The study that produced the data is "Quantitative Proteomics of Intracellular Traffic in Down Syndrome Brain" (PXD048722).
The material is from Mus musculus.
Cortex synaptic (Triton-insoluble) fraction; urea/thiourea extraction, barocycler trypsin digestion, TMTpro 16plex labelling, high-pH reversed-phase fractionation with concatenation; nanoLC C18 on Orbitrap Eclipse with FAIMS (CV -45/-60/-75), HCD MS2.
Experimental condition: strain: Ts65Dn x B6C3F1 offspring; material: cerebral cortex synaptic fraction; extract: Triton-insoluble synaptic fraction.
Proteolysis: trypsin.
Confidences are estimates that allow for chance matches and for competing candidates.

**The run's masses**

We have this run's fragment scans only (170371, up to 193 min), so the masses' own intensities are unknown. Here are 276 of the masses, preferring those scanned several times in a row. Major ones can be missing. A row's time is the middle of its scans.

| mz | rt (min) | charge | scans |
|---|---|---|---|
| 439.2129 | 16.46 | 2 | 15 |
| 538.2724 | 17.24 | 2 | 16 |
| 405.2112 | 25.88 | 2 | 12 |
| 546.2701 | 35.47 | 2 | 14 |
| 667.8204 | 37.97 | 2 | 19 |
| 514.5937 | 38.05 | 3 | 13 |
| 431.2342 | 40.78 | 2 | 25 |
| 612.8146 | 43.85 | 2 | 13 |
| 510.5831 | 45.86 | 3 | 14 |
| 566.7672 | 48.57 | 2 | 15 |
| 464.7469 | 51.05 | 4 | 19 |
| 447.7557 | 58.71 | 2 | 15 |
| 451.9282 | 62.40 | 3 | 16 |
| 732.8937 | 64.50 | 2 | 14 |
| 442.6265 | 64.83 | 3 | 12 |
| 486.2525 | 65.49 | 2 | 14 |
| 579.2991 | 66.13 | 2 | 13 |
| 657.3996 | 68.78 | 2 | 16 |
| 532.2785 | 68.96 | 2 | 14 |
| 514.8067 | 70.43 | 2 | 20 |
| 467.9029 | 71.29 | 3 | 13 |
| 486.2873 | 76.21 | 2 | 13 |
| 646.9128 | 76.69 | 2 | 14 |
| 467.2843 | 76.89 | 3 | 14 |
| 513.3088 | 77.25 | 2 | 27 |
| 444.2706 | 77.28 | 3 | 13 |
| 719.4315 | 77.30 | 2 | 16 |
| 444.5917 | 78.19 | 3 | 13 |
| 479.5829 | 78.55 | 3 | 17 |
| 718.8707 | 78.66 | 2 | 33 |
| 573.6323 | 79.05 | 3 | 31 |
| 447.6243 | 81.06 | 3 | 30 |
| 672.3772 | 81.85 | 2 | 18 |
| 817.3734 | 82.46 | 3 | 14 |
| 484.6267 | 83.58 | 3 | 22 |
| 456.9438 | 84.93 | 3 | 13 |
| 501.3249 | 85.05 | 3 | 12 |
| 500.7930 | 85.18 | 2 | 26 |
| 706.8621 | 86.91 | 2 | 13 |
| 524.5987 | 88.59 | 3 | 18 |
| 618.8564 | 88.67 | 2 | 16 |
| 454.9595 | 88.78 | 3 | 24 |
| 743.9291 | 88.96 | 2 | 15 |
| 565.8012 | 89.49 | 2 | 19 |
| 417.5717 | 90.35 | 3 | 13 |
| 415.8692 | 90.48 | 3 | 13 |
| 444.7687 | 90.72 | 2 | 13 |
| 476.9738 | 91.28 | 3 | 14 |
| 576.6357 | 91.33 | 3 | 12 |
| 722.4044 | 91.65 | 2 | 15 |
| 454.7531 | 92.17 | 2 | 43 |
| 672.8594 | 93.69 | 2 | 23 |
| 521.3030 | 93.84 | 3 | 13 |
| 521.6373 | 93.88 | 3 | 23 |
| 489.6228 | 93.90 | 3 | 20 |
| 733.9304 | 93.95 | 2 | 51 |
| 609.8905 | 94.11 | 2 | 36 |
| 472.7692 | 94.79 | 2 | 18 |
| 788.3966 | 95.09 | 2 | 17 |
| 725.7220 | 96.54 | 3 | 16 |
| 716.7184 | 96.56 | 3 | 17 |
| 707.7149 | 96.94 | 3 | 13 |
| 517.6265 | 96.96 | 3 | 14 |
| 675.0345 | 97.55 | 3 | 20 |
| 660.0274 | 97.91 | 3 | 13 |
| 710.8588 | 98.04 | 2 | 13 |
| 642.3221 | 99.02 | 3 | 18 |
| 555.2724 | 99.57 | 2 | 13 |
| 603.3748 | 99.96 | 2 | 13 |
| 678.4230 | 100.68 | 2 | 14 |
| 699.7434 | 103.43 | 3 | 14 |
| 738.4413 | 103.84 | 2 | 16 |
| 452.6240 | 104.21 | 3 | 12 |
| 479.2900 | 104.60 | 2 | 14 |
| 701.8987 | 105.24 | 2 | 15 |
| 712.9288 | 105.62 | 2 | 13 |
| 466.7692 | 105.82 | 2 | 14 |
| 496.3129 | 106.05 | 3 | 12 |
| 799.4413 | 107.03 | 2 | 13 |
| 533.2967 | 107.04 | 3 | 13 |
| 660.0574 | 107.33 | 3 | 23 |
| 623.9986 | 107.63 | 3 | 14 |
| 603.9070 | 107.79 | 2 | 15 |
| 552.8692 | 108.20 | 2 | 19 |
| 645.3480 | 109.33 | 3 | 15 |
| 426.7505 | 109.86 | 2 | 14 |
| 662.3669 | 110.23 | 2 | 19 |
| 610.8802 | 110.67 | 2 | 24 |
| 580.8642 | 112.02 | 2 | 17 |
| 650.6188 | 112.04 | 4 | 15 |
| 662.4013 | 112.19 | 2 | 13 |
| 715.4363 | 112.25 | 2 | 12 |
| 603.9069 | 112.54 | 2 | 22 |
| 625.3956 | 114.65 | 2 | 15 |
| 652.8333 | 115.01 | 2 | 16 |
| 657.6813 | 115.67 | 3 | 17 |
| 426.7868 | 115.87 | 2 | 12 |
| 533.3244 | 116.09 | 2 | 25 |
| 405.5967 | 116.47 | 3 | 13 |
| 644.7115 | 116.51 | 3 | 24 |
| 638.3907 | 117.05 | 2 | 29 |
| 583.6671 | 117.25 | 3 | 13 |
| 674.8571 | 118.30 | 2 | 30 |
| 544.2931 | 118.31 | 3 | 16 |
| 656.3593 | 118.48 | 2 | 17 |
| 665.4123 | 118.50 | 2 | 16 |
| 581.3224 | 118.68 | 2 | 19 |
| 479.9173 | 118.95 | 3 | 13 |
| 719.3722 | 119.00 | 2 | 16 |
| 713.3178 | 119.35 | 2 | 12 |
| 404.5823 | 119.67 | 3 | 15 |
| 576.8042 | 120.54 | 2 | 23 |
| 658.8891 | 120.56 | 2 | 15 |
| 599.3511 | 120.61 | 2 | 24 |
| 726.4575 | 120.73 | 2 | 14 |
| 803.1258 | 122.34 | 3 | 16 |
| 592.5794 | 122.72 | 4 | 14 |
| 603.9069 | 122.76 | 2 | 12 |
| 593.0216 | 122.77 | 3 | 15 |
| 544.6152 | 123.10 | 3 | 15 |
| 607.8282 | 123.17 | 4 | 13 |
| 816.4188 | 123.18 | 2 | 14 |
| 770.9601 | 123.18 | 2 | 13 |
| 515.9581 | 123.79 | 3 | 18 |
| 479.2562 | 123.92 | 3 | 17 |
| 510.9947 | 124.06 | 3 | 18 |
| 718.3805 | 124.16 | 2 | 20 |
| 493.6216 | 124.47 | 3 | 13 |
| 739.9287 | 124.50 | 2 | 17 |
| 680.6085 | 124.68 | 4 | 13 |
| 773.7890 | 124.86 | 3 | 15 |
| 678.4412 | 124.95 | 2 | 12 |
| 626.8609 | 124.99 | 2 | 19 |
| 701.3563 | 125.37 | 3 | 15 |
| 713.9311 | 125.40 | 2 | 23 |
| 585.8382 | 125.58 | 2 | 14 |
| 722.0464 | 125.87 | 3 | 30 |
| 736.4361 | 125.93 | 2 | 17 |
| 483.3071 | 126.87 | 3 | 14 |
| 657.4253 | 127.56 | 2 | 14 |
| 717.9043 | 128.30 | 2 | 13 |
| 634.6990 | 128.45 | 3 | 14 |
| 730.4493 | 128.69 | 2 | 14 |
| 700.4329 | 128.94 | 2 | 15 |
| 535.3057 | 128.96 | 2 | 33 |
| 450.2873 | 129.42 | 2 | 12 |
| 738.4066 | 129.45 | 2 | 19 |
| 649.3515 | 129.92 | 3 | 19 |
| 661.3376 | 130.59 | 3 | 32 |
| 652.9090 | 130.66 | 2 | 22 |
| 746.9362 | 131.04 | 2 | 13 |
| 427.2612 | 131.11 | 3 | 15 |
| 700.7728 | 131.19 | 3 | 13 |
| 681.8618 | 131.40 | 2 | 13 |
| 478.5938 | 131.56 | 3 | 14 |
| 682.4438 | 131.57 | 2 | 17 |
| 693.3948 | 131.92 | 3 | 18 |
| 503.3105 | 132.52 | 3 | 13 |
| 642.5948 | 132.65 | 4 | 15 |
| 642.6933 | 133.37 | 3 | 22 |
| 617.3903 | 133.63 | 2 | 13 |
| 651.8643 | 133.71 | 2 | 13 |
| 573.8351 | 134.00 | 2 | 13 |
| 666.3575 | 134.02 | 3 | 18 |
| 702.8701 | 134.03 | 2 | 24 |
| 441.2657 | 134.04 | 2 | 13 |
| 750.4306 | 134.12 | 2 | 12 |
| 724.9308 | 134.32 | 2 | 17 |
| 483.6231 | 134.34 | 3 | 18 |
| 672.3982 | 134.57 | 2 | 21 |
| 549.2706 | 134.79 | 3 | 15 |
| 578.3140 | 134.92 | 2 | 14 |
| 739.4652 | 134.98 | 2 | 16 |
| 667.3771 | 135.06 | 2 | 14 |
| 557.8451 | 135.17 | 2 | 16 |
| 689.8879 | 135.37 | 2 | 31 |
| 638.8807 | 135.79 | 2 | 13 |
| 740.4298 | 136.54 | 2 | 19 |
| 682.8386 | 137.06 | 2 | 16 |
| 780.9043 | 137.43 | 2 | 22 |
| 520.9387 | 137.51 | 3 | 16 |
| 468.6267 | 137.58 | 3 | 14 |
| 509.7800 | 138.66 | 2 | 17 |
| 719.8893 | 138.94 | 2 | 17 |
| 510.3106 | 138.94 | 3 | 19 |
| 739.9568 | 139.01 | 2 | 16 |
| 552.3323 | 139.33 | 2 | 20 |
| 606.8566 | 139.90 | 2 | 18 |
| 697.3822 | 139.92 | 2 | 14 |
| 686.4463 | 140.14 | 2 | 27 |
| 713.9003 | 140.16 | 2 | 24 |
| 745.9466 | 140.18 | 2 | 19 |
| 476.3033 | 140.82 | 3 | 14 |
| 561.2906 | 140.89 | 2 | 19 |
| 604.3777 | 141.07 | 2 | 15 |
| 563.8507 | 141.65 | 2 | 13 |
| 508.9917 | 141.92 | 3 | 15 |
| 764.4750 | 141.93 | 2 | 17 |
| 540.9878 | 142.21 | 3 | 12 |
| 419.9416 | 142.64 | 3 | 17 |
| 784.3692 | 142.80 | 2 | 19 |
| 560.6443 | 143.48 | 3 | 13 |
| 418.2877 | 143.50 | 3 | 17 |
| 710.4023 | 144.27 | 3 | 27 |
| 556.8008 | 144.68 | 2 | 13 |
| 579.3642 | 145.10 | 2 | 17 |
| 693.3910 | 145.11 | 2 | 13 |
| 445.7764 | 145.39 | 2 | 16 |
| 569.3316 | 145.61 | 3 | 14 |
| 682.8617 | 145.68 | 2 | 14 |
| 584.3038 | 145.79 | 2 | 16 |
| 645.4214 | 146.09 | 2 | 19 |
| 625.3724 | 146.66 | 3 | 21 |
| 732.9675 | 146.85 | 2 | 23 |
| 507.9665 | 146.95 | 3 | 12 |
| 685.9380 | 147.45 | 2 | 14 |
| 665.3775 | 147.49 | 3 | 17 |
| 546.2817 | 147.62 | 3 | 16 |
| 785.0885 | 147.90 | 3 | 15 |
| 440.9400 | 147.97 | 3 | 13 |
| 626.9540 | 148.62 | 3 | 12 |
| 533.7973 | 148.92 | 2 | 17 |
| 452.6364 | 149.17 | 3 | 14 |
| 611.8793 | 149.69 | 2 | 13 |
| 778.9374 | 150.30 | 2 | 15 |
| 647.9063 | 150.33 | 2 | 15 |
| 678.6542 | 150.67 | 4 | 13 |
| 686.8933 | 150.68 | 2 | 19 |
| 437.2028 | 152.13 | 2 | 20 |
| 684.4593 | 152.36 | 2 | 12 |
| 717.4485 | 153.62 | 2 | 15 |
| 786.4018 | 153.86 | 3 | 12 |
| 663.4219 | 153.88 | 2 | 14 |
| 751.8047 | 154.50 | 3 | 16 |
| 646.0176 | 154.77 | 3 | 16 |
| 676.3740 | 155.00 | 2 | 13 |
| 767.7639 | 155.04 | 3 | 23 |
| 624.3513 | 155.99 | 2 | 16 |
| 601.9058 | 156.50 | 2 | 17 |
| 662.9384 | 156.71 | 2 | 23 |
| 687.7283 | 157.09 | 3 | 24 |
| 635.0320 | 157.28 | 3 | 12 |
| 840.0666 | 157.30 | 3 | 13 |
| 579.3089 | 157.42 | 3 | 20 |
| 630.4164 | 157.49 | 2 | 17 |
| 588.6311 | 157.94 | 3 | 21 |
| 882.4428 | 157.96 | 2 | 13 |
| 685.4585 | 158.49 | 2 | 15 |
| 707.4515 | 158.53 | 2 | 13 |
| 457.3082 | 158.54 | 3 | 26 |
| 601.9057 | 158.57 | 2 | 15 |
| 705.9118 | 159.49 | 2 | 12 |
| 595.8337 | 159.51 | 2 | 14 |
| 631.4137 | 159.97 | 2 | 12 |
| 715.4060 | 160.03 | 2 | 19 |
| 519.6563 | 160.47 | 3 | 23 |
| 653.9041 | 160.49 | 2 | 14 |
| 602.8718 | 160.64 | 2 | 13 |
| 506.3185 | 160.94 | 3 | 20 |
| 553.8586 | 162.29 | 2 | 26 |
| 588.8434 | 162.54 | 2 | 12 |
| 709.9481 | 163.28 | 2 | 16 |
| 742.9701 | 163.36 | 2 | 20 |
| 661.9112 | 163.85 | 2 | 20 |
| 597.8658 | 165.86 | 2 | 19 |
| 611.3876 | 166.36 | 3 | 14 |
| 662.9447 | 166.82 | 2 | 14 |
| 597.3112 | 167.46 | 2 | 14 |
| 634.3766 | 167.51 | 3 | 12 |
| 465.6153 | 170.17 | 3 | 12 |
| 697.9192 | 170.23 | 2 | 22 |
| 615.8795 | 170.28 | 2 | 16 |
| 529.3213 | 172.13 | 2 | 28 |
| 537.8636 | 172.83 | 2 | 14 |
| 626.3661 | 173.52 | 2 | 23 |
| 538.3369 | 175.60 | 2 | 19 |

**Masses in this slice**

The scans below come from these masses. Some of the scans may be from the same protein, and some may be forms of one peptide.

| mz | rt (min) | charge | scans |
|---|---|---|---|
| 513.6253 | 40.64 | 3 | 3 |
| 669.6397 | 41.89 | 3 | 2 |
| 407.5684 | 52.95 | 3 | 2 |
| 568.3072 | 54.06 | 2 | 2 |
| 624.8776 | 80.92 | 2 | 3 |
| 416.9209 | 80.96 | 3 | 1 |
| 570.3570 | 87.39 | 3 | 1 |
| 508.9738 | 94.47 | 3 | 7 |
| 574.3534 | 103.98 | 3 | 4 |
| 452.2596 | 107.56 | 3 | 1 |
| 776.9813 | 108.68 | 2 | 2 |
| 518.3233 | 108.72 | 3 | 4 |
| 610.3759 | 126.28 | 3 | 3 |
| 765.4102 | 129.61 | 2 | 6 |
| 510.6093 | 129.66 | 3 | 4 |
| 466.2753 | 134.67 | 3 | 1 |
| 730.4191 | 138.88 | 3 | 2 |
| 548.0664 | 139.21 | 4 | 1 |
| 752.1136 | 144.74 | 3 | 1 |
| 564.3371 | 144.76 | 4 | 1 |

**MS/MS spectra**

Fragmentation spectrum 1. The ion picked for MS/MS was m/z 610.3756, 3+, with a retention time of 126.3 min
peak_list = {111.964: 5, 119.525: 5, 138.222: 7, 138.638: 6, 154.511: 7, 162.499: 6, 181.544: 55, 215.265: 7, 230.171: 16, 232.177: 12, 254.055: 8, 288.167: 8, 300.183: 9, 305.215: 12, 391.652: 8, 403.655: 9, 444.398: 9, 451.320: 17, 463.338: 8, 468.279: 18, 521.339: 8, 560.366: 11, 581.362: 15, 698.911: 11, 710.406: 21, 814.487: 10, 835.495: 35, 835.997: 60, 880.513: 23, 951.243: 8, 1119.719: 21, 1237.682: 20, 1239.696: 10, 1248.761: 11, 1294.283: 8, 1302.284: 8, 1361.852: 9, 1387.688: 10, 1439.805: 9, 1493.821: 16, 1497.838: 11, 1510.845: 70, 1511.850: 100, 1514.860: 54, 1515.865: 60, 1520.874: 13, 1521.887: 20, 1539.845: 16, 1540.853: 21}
Call: [TMTpro]-YLELGITQRK[TMTpro]
Confidence: 98%
Other possibilities: none close
Peaks accounted for: 305.215 intact tag | 451.320 y1 | 468.279 b1 | 560.366 y7^2 | 581.362 b2 | 710.406 b3 | 880.513 b5 | 1119.719 y7 | 1248.761 y8 | 1361.852 y9

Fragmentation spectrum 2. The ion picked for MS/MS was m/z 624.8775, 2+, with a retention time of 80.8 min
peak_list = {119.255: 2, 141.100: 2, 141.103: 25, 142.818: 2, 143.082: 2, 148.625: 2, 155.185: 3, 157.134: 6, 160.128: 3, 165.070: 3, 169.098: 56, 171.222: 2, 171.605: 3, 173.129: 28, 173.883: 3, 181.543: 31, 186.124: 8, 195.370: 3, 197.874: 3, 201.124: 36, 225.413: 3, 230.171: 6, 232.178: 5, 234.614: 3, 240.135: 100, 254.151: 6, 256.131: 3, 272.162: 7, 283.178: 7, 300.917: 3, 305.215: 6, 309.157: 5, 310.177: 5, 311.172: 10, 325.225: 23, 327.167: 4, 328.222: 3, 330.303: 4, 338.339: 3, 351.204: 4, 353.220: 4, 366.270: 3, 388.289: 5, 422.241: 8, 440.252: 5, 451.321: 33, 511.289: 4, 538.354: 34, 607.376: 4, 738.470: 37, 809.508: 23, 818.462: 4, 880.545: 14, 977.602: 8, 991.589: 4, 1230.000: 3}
Call: SLAPAAISSK[TMTpro]
Confidence: 99%
Other possibilities: none close
Peaks accounted for: 141.103 internal-AP-CO | 143.082 internal-AA | 169.098 internal-AP | 173.129 a2 | 201.124 b2 | 240.135 internal-APA | 254.151 b3-H2O | 272.162 b3 | 305.215 intact tag | 311.172 internal-APAA | 351.204 b4-H2O | 353.220 internal-LAPA | 422.241 b5-H2O | 440.252 b5 | 451.321 y1 | 511.289 b6 | 538.354 y2 | 607.376 y3-H2O | 738.470 y4 | 809.508 y5 | 880.545 y6 | 977.602 y7

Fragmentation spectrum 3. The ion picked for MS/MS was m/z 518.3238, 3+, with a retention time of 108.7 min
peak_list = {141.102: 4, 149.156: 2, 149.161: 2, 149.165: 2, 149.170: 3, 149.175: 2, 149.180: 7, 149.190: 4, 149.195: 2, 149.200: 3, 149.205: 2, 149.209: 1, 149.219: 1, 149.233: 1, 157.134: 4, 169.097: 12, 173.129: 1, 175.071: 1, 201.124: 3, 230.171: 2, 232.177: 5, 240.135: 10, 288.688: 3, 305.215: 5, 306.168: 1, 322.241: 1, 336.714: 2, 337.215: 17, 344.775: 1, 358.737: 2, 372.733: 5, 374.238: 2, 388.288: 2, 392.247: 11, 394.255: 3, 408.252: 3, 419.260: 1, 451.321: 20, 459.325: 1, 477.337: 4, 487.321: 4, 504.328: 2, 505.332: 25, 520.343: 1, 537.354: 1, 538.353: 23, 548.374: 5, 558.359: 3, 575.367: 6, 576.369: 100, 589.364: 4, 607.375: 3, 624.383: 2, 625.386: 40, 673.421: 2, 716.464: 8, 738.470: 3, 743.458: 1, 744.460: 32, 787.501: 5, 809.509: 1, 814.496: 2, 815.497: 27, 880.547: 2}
Compared with scan 2, the neutral mass is about 304.21 Da heavier. Shared peaks include that scan's y1, y2, y4, y5 and y6. Shifted by that mass: that scan's b2 to 505.332, b3 to 576.369, b5 to 744.460, b6 to 815.497.
Call: [TMTpro]-SLAPAAISSK[TMTpro]
Confidence: 99%
Other possibilities: none close
Peaks accounted for: 141.102 internal-AP-CO | 169.097 internal-AP | 173.129 internal-IS-CO | 175.071 internal-SS | 201.124 internal-IS | 240.135 internal-APA | 305.215 intact tag | 392.247 b1 | 451.321 y1 | 477.337 a2 | 487.321 b2-H2O | 505.332 b2 | 520.343 y2-H2O | 538.353 y2 | 548.374 a3 | 558.359 b3-H2O | 576.369 b3 | 607.375 y3-H2O | 625.386 y3 | 673.421 b4 | 716.464 a5 | 738.470 y4 | 744.460 b5 | 787.501 a6 | 809.509 y5 | 815.497 b6 | 880.547 y6

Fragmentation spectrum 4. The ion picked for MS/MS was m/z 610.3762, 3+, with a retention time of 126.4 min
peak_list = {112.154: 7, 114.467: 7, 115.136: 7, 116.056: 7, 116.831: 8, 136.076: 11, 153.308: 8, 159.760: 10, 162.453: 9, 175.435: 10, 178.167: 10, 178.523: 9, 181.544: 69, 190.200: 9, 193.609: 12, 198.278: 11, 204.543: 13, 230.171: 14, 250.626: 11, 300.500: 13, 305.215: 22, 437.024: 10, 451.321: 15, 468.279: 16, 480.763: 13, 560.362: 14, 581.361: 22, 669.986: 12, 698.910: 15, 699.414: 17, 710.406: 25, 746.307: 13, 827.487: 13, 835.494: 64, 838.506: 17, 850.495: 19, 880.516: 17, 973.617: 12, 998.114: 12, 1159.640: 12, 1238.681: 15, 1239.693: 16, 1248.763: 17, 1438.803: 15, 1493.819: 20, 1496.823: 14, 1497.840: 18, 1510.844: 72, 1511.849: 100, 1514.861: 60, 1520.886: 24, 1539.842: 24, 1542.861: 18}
The same precursor as scan 1 and at about the same time. The peaks in common include scan 1's b1, b2, b3, b5, y1, y7^2 and y8.
Call: [TMTpro]-YLELGITQRK[TMTpro]
Confidence: 90%
Other possibilities: none close
Peaks accounted for: 136.076 imm Y | 305.215 intact tag | 451.321 y1 | 468.279 b1 | 560.362 y7^2 | 581.361 b2 | 710.406 b3 | 880.516 b5 | 1248.763 y8

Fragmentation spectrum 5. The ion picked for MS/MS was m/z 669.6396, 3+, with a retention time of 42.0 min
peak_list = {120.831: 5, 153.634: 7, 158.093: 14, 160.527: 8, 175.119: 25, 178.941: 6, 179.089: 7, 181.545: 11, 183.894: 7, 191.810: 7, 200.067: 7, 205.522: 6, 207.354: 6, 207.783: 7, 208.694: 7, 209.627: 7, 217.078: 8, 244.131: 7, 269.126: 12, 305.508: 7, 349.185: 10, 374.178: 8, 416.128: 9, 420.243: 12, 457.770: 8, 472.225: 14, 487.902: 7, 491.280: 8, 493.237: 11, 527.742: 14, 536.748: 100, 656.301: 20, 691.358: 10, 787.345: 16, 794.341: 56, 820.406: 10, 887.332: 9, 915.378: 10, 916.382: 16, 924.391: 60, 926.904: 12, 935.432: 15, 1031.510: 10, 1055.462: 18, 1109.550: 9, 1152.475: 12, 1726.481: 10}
Call: [TMTpro]-DAAEEDERMYGSSSR
Confidence: 99%
Other possibilities: none close
Peaks accounted for: 158.093 y1-NH3 | 175.119 y1 | 349.185 y3 | 420.243 b1 | 472.225 y8^2 | 491.280 b2 | 493.237 y5 | 527.742 y9-H2O^2 | 536.748 y9^2 | 656.301 y6 | 691.358 b4 | 787.345 y7 | 794.341 y14^2 | 820.406 b5 | 935.432 b6 | 1055.462 y9-NH3

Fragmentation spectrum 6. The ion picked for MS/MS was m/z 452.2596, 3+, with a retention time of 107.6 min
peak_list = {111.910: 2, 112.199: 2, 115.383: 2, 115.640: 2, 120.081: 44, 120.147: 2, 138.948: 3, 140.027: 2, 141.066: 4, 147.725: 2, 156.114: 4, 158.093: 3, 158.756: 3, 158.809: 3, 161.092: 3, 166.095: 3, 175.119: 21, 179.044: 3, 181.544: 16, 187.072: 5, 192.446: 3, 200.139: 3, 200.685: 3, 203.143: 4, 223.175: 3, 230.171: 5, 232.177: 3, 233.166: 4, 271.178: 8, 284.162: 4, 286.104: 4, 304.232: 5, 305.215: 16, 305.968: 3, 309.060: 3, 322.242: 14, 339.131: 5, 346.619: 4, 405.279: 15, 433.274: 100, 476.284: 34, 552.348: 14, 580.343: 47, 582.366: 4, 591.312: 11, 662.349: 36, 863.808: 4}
Call: [TMTpro]-QFIADSTLR
Confidence: 99%
Other possibilities: none close
Peaks accounted for: 120.081 imm F | 158.093 y1-NH3 | 175.119 y1 | 187.072 internal-AD | 271.178 y2-NH3 | 305.215 intact tag | 405.279 a1 | 433.274 b1 | 476.284 y4 | 552.348 a2 | 580.343 b2 | 591.312 y5 | 662.349 y6

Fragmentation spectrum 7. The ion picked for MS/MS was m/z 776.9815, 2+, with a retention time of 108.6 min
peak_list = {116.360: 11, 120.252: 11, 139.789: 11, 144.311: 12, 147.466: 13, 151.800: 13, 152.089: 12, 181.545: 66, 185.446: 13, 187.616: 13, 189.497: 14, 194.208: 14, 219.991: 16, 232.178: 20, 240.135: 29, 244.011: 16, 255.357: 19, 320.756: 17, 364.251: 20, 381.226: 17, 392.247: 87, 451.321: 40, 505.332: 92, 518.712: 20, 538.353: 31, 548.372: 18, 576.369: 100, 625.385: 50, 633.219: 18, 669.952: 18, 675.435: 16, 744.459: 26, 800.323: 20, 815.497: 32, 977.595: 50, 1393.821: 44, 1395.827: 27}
Same neutral mass as scan 3, at another charge and at about the same time. Recurring here: that scan's b1, b2, b3, b5, b6, y1, y2 and y3.
Call: [TMTpro]-SLAPAAISSK[TMTpro]
Confidence: 99%
Other possibilities: none close
Peaks accounted for: 240.135 internal-APA | 364.251 a1 | 392.247 b1 | 451.321 y1 | 505.332 b2 | 538.353 y2 | 548.372 a3 | 576.369 b3 | 625.385 y3 | 744.459 b5 | 815.497 b6 | 977.595 y7

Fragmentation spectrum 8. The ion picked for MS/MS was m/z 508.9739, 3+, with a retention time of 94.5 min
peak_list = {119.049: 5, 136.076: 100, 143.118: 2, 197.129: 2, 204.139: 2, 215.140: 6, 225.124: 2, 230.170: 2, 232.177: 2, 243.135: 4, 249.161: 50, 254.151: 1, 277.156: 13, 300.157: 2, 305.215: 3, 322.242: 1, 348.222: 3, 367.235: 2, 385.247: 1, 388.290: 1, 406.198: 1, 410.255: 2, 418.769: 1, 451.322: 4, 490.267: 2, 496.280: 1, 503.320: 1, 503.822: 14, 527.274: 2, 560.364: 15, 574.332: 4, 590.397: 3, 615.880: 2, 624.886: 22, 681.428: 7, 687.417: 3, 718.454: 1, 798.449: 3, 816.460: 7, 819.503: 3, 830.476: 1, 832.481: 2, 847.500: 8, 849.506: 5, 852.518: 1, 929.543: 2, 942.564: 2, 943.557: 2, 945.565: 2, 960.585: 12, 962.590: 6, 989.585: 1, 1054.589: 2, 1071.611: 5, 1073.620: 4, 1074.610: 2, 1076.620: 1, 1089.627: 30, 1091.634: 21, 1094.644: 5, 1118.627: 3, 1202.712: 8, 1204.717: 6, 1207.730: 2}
Relative to scan 1, this peptide measures about 304.21 Da lighter. Shared peaks include scan 1's y1 and y7^2. Shifted by that mass: scan 1's b2 to 277.156, b3 to 406.198.
Call: YLELGITQRK[TMTpro]
Confidence: 99%
Other possibilities: none close
Peaks accounted for: 136.076 imm Y | 197.129 internal-IT-H2O | 215.140 internal-IT | 225.124 internal-LE-H2O | 243.135 internal-LE | 249.161 a2 | 277.156 b2 | 300.157 internal-ELG | 305.215 intact tag | 385.247 internal-LGIT | 406.198 b3 | 410.255 y4-NH3^2 | 418.769 y4^2 | 451.322 y1 | 503.822 y6^2 | 560.364 y7^2 | 590.397 y2-NH3 | 615.880 y8-H2O^2 | 624.886 y8^2 | 681.428 y9^2 | 718.454 y3-NH3 | 819.503 y4-NH3

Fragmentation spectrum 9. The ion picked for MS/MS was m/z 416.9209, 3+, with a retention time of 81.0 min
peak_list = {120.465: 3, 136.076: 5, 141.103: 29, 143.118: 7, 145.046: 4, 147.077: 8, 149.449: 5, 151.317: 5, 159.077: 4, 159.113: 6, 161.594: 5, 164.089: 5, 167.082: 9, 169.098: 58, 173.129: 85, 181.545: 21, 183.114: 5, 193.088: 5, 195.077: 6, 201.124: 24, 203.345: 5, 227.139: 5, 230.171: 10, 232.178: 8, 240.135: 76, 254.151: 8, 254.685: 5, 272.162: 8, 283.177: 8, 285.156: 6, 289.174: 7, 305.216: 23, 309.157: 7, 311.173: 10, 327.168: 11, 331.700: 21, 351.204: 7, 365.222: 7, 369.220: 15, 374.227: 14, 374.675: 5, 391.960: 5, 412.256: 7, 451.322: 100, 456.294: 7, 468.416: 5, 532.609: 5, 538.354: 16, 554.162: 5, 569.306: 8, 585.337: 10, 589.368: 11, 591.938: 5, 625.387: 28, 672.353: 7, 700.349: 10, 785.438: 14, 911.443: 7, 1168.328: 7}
The same neutral mass as scan 2, in a different charge state and at about the same time. Recurring here: that scan's b2, b3, y1 and y2.
Call: SLAPAAISSK[TMTpro]
Confidence: 99%
Other possibilities: none close
Peaks accounted for: 173.129 a2 | 183.114 b2-H2O | 201.124 b2 | 240.135 internal-APA | 254.151 b3-H2O | 272.162 b3 | 305.216 intact tag | 311.173 internal-APAA | 351.204 b4-H2O | 451.322 y1 | 538.354 y2 | 625.387 y3

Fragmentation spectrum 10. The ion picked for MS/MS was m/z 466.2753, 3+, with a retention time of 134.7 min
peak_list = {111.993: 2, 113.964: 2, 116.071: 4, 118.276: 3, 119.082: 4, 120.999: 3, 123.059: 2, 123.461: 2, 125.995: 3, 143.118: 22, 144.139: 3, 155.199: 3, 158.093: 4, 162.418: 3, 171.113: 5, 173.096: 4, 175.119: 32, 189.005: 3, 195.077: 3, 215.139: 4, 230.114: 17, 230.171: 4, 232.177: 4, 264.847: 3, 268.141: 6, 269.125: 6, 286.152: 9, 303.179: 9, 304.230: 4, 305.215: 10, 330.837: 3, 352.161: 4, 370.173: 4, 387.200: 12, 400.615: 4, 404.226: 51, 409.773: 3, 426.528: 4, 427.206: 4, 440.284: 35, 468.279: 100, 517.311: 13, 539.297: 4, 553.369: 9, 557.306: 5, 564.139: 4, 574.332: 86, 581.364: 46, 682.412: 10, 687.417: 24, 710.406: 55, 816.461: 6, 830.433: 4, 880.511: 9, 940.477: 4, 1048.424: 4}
Against scan 1, the neutral mass is about 432.30 Da lighter. The peaks in common include scan 1's b1, b2, b3 and b5. Moved by the same mass: that scan's y7 to 687.417 (y6 here), y8 to 816.461 (y7 here).
Call: [TMTpro]-YLELGITQR
Confidence: 99%
Other possibilities: none close
Peaks accounted for: 143.118 internal-LG-CO | 158.093 y1-NH3 | 171.113 internal-LG | 175.119 y1 | 215.139 internal-IT | 230.114 internal-TQ | 286.152 y2-NH3 | 303.179 y2 | 305.215 intact tag | 387.200 y3-NH3 | 404.226 y3 | 440.284 a1 | 468.279 b1 | 517.311 y4 | 553.369 a2 | 557.306 y5-NH3 | 574.332 y5 | 581.364 b2 | 682.412 a3 | 687.417 y6 | 710.406 b3 | 816.461 y7 | 880.511 b5

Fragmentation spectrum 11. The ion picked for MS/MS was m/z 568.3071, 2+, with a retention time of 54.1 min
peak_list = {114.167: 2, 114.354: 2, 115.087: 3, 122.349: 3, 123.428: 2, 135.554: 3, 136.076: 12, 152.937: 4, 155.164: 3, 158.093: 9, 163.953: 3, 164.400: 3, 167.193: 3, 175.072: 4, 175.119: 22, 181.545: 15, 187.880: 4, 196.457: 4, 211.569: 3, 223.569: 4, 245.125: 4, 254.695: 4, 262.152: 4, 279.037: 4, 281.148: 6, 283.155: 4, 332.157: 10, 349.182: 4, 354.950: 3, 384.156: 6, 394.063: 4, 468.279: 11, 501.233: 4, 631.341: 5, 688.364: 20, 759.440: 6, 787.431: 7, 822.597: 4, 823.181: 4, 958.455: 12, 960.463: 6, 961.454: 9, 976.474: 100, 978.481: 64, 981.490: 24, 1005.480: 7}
Call: [TMTpro]-YYGVSSR
Confidence: 99%
Other possibilities: none close
Peaks accounted for: 136.076 imm Y | 158.093 y1-NH3 | 175.119 y1 | 245.125 y2-NH3 | 262.152 y2 | 332.157 y3-NH3 | 349.182 y3 | 468.279 b1 | 631.341 b2 | 688.364 b3 | 759.440 a4 | 787.431 b4

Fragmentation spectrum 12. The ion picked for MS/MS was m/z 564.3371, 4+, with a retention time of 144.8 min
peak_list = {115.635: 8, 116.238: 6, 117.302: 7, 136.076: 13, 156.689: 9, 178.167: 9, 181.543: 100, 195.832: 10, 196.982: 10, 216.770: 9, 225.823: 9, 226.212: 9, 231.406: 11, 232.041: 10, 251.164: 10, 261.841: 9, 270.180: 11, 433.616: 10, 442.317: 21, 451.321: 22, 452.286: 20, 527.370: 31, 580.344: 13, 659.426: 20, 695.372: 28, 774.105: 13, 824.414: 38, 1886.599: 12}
Call: [TMTpro]-FQDEITYGLK[TMTpro]K[TMTpro]
Confidence: 99%
Other possibilities: none close
Peaks accounted for: 136.076 imm Y | 442.317 y2^2 | 451.321 y1 | 452.286 b1 | 527.370 y4^2 | 580.344 b2 | 659.426 y6^2 | 695.372 b3 | 824.414 b4

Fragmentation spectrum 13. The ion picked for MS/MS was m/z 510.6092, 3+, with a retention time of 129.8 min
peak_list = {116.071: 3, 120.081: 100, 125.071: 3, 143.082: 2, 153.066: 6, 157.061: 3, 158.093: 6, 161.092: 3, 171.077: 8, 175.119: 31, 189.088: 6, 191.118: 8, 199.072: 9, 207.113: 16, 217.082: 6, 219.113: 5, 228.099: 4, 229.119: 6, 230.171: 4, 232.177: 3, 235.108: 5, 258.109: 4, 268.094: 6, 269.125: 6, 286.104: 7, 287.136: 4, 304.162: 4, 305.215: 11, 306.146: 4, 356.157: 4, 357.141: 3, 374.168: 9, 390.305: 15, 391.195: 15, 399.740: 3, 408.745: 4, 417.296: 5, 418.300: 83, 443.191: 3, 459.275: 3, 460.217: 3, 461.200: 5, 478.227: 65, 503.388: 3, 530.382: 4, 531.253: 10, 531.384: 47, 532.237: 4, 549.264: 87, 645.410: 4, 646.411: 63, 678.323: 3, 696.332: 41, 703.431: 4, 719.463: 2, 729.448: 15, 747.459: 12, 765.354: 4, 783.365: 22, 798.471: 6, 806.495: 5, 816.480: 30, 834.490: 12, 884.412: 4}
Call: [TMTpro]-LLDTSFASSER
Confidence: 99%
Other possibilities: none close
Peaks accounted for: 120.081 imm F | 158.093 y1-NH3 | 161.092 internal-TS-CO | 171.077 internal-TS-H2O | 175.119 y1 | 189.088 internal-TS | 191.118 internal-FA-CO | 199.072 internal-DT-H2O | 207.113 internal-SF-CO | 217.082 internal-DT | 219.113 internal-FA | 229.119 internal-LD | 235.108 internal-SF | 287.136 y2-NH3 | 304.162 y2 | 305.215 intact tag | 306.146 internal-SFA | 374.168 y3-NH3 | 390.305 a1 | 391.195 y3 | 418.300 b1 | 460.217 y4-H2O | 461.200 y4-NH3 | 478.227 y4 | 503.388 a2 | 531.253 y5-H2O | 531.384 b2 | 532.237 y5-NH3 | 549.264 y5 | 646.411 b3 | 678.323 y6-H2O | 696.332 y6 | 719.463 a4 | 729.448 b4-H2O | 747.459 b4 | 765.354 y7-H2O | 783.365 y7 | 806.495 a5 | 816.480 b5-H2O | 834.490 b5 | 884.412 y8

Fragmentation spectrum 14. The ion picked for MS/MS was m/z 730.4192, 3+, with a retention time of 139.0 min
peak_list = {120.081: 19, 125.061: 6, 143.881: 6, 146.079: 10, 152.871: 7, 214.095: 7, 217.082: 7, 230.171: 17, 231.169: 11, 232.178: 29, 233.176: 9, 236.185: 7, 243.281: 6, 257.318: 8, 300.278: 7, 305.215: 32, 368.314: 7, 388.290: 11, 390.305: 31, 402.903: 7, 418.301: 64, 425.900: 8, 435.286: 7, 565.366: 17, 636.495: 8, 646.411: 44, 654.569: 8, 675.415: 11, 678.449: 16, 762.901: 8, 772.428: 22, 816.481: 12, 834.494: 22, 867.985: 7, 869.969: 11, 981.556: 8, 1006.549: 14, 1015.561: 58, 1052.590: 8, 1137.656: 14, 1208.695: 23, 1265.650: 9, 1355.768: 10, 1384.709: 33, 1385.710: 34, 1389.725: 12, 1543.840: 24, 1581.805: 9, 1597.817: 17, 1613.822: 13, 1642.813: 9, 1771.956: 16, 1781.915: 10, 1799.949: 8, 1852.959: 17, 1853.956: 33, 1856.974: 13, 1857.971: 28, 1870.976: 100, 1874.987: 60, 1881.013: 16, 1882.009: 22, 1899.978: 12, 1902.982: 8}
Against scan 13, the neutral mass is about 659.43 Da heavier. The peaks in common include that scan's b1, b3 and b5. Shifted by that mass: that scan's y4 to 1137.656 (y7 here), y5 to 1208.695 (y8 here), y6 to 1355.768 (y9 here), y8 to 1543.840 (y11 here).
Call: [TMTpro]-LLDTSFASSERLNK[TMTpro]
Confidence: 99%
Other possibilities: none close
Peaks accounted for: 120.081 imm F | 305.215 intact tag | 390.305 a1 | 418.301 b1 | 565.366 y2 | 646.411 b3 | 678.449 y3 | 772.428 y11^2 | 816.481 b5-H2O | 834.494 b5 | 869.969 b13^2 | 981.556 b6 | 1052.590 b7 | 1137.656 y7 | 1208.695 y8 | 1355.768 y9 | 1543.840 y11 | 1771.956 y13

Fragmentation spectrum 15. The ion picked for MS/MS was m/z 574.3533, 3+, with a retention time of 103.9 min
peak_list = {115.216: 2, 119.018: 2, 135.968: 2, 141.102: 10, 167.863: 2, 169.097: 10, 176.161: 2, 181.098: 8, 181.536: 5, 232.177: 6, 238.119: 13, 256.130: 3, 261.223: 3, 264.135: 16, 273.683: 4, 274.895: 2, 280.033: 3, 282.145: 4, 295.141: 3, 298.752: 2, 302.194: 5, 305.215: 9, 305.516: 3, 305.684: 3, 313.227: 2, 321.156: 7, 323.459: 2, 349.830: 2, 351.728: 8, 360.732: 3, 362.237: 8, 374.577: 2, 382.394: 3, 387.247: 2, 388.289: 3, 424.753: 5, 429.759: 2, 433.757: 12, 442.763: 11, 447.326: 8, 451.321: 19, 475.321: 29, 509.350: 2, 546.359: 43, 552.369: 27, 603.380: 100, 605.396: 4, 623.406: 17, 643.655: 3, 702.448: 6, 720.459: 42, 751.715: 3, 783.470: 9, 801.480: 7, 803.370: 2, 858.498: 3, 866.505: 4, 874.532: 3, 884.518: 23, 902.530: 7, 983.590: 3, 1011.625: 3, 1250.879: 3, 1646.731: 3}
Call: [TMTpro]-GLAGPTTVPATK[TMTpro]
Confidence: 99%
Other possibilities: none close
Peaks accounted for: 141.102 internal-PA-CO | 169.097 internal-PA | 238.119 internal-GPT-H2O | 256.130 internal-GPT | 305.215 intact tag | 351.728 y4-H2O^2 | 360.732 y4^2 | 362.237 b1 | 447.326 a2 | 451.321 y1 | 475.321 b2 | 546.359 b3 | 552.369 y2 | 603.380 b4 | 605.396 y3-H2O | 623.406 y3 | 702.448 y4-H2O | 720.459 y4 | 783.470 b6-H2O | 801.480 b6 | 874.532 a7 | 884.518 b7-H2O | 902.530 b7 | 983.590 b8-H2O

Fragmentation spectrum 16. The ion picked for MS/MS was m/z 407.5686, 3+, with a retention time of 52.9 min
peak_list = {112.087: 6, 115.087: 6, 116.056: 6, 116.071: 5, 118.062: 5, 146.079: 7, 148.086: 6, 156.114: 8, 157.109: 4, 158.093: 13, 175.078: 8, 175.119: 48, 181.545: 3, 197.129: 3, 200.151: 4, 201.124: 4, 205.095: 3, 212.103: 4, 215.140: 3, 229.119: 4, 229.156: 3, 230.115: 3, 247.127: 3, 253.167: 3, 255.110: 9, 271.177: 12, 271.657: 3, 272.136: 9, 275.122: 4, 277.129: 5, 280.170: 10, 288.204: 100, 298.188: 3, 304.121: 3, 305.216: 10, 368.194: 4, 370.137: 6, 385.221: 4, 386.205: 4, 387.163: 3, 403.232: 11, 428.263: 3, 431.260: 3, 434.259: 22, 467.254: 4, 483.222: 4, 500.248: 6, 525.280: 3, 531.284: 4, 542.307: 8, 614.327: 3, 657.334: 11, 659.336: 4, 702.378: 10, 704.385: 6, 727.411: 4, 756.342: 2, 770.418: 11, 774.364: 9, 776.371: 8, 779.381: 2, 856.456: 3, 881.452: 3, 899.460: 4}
Call: [TMTpro]-ELDRDLR
Confidence: 99%
Other possibilities: none close
Peaks accounted for: 112.087 imm R-NH3 | 157.109 y1-H2O | 158.093 y1-NH3 | 175.119 y1 | 201.124 internal-LD-CO | 229.119 internal-LD | 271.177 y2-NH3 | 271.657 y4-NH3^2 | 272.136 internal-DR | 280.170 y4^2 | 288.204 y2 | 305.216 intact tag | 385.221 y3-H2O | 386.205 y3-NH3 | 387.163 internal-DRD | 403.232 y3 | 434.259 b1 | 467.254 b5^2 | 500.248 internal-LDRD | 542.307 y4-NH3 | 657.334 y5-NH3 | 770.418 y6-NH3

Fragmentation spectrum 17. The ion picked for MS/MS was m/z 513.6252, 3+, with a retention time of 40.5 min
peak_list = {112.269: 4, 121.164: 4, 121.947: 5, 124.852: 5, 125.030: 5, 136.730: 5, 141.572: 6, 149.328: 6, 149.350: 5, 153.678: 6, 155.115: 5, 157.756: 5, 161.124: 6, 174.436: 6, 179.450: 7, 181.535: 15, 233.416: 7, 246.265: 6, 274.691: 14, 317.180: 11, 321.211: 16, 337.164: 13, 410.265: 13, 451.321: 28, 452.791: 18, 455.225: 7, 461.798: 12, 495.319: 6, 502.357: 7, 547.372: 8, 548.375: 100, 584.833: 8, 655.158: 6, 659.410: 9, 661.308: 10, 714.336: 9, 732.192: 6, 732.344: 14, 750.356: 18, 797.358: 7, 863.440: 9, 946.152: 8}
Call: QAHTGPSALQPK[TMTpro]
Confidence: 90%
Other possibilities: none close
Peaks accounted for: 274.691 y2^2 | 337.164 b3 | 451.321 y1 | 548.375 y2 | 659.410 y3-NH3 | 661.308 b7-H2O | 732.344 b8-H2O | 750.356 b8 | 863.440 b9

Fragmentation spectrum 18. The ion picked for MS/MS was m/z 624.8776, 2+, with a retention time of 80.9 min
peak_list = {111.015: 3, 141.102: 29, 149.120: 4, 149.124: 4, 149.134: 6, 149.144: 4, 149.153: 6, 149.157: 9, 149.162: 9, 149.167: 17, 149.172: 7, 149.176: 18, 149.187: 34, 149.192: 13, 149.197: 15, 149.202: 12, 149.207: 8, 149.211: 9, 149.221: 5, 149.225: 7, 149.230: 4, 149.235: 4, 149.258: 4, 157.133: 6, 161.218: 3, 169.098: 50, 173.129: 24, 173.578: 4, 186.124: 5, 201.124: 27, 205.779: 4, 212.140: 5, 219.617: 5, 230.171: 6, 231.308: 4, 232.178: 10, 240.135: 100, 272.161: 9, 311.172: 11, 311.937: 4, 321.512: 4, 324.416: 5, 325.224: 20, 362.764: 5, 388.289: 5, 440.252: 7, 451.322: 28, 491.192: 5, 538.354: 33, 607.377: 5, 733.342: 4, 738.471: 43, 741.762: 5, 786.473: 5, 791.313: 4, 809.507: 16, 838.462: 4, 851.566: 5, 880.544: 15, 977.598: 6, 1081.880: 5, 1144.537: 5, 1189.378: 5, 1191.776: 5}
The same precursor as scan 2 and at about the same time. Shared peaks include that scan's b3, b5, y1, y2, y4, y5, y6 and y7.
Call: SLAPAAISSK[TMTpro]
Confidence: 99%
Other possibilities: none close
Peaks accounted for: 173.129 a2 | 201.124 b2 | 240.135 internal-APA | 272.161 b3 | 311.172 internal-APAA | 440.252 b5 | 451.322 y1 | 538.354 y2 | 607.377 y3-H2O | 738.471 y4 | 809.507 y5 | 880.544 y6 | 977.598 y7

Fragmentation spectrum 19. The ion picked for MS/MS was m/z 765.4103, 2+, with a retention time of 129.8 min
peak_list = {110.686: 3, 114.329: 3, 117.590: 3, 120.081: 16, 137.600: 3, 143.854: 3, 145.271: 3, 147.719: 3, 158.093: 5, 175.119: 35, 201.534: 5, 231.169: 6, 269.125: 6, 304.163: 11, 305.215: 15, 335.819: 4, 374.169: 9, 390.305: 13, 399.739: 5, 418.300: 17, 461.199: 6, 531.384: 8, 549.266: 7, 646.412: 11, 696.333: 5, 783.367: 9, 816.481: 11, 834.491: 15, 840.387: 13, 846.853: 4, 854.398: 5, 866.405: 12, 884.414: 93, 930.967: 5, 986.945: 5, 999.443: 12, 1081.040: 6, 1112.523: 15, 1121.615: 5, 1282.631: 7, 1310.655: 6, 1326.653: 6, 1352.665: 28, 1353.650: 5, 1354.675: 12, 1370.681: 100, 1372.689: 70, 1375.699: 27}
The same neutral mass as scan 13, in a different charge state and at about the same time. Recurring here: that scan's b3, b5, y1, y2, y5, y6, y7 and y8.
Call: [TMTpro]-LLDTSFASSER
Confidence: 99%
Other possibilities: none close
Peaks accounted for: 120.081 imm F | 158.093 y1-NH3 | 175.119 y1 | 304.163 y2 | 305.215 intact tag | 374.169 y3-NH3 | 390.305 a1 | 418.300 b1 | 461.199 y4-NH3 | 531.384 b2 | 549.266 y5 | 646.412 b3 | 696.333 y6 | 783.367 y7 | 816.481 b5-H2O | 834.491 b5 | 866.405 y8-H2O | 884.414 y8 | 999.443 y9 | 1112.523 y10 | 1121.615 b8-H2O

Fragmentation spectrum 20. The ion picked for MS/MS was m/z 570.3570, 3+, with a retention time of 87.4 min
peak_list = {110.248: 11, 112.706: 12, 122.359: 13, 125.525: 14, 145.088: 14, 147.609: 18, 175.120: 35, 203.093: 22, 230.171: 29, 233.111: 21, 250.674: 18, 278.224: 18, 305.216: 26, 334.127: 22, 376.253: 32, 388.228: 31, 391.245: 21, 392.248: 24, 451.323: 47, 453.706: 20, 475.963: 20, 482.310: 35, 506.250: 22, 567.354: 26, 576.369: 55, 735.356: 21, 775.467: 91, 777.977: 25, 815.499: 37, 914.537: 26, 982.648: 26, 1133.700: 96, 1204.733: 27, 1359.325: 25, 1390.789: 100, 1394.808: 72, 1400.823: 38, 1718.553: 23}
Compared with scan 3, the neutral mass is about 156.10 Da heavier. Recurring here: scan 3's b1, b3 and b6.
Call: [TMTpro]-SLAPAAISSK[TMTpro]R
Confidence: 99%
Other possibilities: none close
Peaks accounted for: 175.120 y1 | 305.216 intact tag | 391.245 y4^2 | 392.248 b1 | 567.354 y8^2 | 576.369 b3 | 815.499 b6 | 1133.700 y8 | 1204.733 y9

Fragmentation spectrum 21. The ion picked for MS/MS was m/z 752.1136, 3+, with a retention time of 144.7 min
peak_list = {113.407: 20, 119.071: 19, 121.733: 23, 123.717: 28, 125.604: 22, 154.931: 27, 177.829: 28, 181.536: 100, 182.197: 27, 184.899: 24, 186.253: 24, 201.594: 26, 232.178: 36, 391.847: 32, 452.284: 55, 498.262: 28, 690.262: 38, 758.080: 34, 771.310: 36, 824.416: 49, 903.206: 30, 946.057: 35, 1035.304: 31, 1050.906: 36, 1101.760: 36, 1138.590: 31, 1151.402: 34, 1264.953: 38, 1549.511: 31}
Call: [TMTpro]-FQDEITYGLK[TMTpro]K[TMTpro]
Confidence: 60%
Other possibilities: none close
Peaks accounted for: 452.284 b1 | 824.416 b4

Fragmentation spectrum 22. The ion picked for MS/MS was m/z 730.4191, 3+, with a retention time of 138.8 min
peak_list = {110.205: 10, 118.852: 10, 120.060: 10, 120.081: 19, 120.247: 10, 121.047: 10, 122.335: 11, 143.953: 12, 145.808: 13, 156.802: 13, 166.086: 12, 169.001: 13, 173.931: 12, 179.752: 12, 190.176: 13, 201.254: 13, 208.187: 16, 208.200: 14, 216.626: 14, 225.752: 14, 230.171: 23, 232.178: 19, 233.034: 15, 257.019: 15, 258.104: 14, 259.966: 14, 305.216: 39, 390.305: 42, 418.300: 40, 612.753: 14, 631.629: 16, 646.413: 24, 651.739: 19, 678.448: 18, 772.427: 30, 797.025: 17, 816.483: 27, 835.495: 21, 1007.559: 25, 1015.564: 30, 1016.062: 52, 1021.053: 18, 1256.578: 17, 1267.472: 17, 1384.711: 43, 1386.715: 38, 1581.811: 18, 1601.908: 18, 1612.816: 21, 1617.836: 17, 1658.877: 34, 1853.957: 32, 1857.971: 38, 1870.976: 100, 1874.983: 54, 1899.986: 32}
The same precursor as scan 14 and at about the same time. Recurring here: scan 14's b1, b3, y3 and y11^2.
Call: [TMTpro]-LLDTSFASSERLNK[TMTpro]
Confidence: 90%
Other possibilities: none close
Peaks accounted for: 120.081 imm F | 305.216 intact tag | 390.305 a1 | 418.300 b1 | 646.413 b3 | 678.448 y3 | 772.427 y11^2 | 816.483 b5-H2O | 1658.877 y12

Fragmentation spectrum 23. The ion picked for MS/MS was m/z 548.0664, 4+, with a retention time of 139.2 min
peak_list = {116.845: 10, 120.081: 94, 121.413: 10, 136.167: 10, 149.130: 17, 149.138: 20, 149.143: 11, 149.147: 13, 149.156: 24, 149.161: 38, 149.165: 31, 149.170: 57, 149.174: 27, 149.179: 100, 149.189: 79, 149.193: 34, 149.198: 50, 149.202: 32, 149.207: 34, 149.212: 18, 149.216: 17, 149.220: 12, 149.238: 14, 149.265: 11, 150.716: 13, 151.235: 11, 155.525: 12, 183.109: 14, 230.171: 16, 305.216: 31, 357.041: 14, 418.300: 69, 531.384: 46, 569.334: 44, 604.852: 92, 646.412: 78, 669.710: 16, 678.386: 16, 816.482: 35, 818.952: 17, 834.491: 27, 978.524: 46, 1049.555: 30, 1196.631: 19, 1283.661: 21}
Same neutral mass as scan 14, in a different charge state and at about the same time. Shared peaks include that scan's b1, b3 and b5.
Call: [TMTpro]-LLDTSFASSERLNK[TMTpro]
Confidence: 90%
Other possibilities: none close
Peaks accounted for: 120.081 imm F | 305.216 intact tag | 418.300 b1 | 531.384 b2 | 569.334 y7^2 | 604.852 y8^2 | 646.412 b3 | 678.386 y9^2 | 816.482 b5-H2O | 834.491 b5

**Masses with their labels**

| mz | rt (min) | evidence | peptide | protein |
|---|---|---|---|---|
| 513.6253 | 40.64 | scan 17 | QAHTGPSALQPK[TMTpro] | Bsn |
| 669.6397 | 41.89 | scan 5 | [TMTpro]-DAAEEDERMYGSSSR | Bsn |
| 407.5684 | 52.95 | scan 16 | [TMTpro]-ELDRDLR | Bsn |
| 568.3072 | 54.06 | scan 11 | [TMTpro]-YYGVSSR | Bsn |
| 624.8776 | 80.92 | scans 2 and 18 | SLAPAAISSK[TMTpro] | Bsn |
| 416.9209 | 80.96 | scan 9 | SLAPAAISSK[TMTpro] | Bsn |
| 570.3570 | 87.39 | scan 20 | [TMTpro]-SLAPAAISSK[TMTpro]R | Bsn |
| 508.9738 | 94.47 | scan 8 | YLELGITQRK[TMTpro] | Bsn |
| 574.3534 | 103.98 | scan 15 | [TMTpro]-GLAGPTTVPATK[TMTpro] | Bsn |
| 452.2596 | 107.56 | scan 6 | [TMTpro]-QFIADSTLR | Bsn |
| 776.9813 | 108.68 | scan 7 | [TMTpro]-SLAPAAISSK[TMTpro] | Bsn |
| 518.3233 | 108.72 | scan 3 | [TMTpro]-SLAPAAISSK[TMTpro] | Bsn |
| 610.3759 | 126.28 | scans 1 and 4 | [TMTpro]-YLELGITQRK[TMTpro] | Bsn |
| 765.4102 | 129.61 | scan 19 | [TMTpro]-LLDTSFASSER | Bsn |
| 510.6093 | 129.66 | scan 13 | [TMTpro]-LLDTSFASSER | Bsn |
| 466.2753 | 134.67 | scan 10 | [TMTpro]-YLELGITQR | Bsn |
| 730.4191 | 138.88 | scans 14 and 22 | [TMTpro]-LLDTSFASSERLNK[TMTpro] | Bsn |
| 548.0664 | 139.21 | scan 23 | [TMTpro]-LLDTSFASSERLNK[TMTpro] | Bsn |
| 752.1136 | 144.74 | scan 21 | [TMTpro]-FQDEITYGLK[TMTpro]K[TMTpro] (uncertain) | Bsn, if the peptide is right |
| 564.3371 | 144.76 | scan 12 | [TMTpro]-FQDEITYGLK[TMTpro]K[TMTpro] | Bsn |

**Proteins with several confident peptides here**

- Scans 1, 2, 3, 4, 5, 6, 7, 8, 9, 10, 11, 12, 13, 14, 15, 16, 17, 18, 19, 20, 22 and 23: 13 peptides of Protein bassoon (Bsn, O88737). These scans cover residues 2815-2828, 2836-2844, 2935-2946, 2952-2958, 2987-2996, 3356-3366, 3413-3423, 3431-3452 and 3736-3747 of its 3942 residues. Scan 21 may belong here too.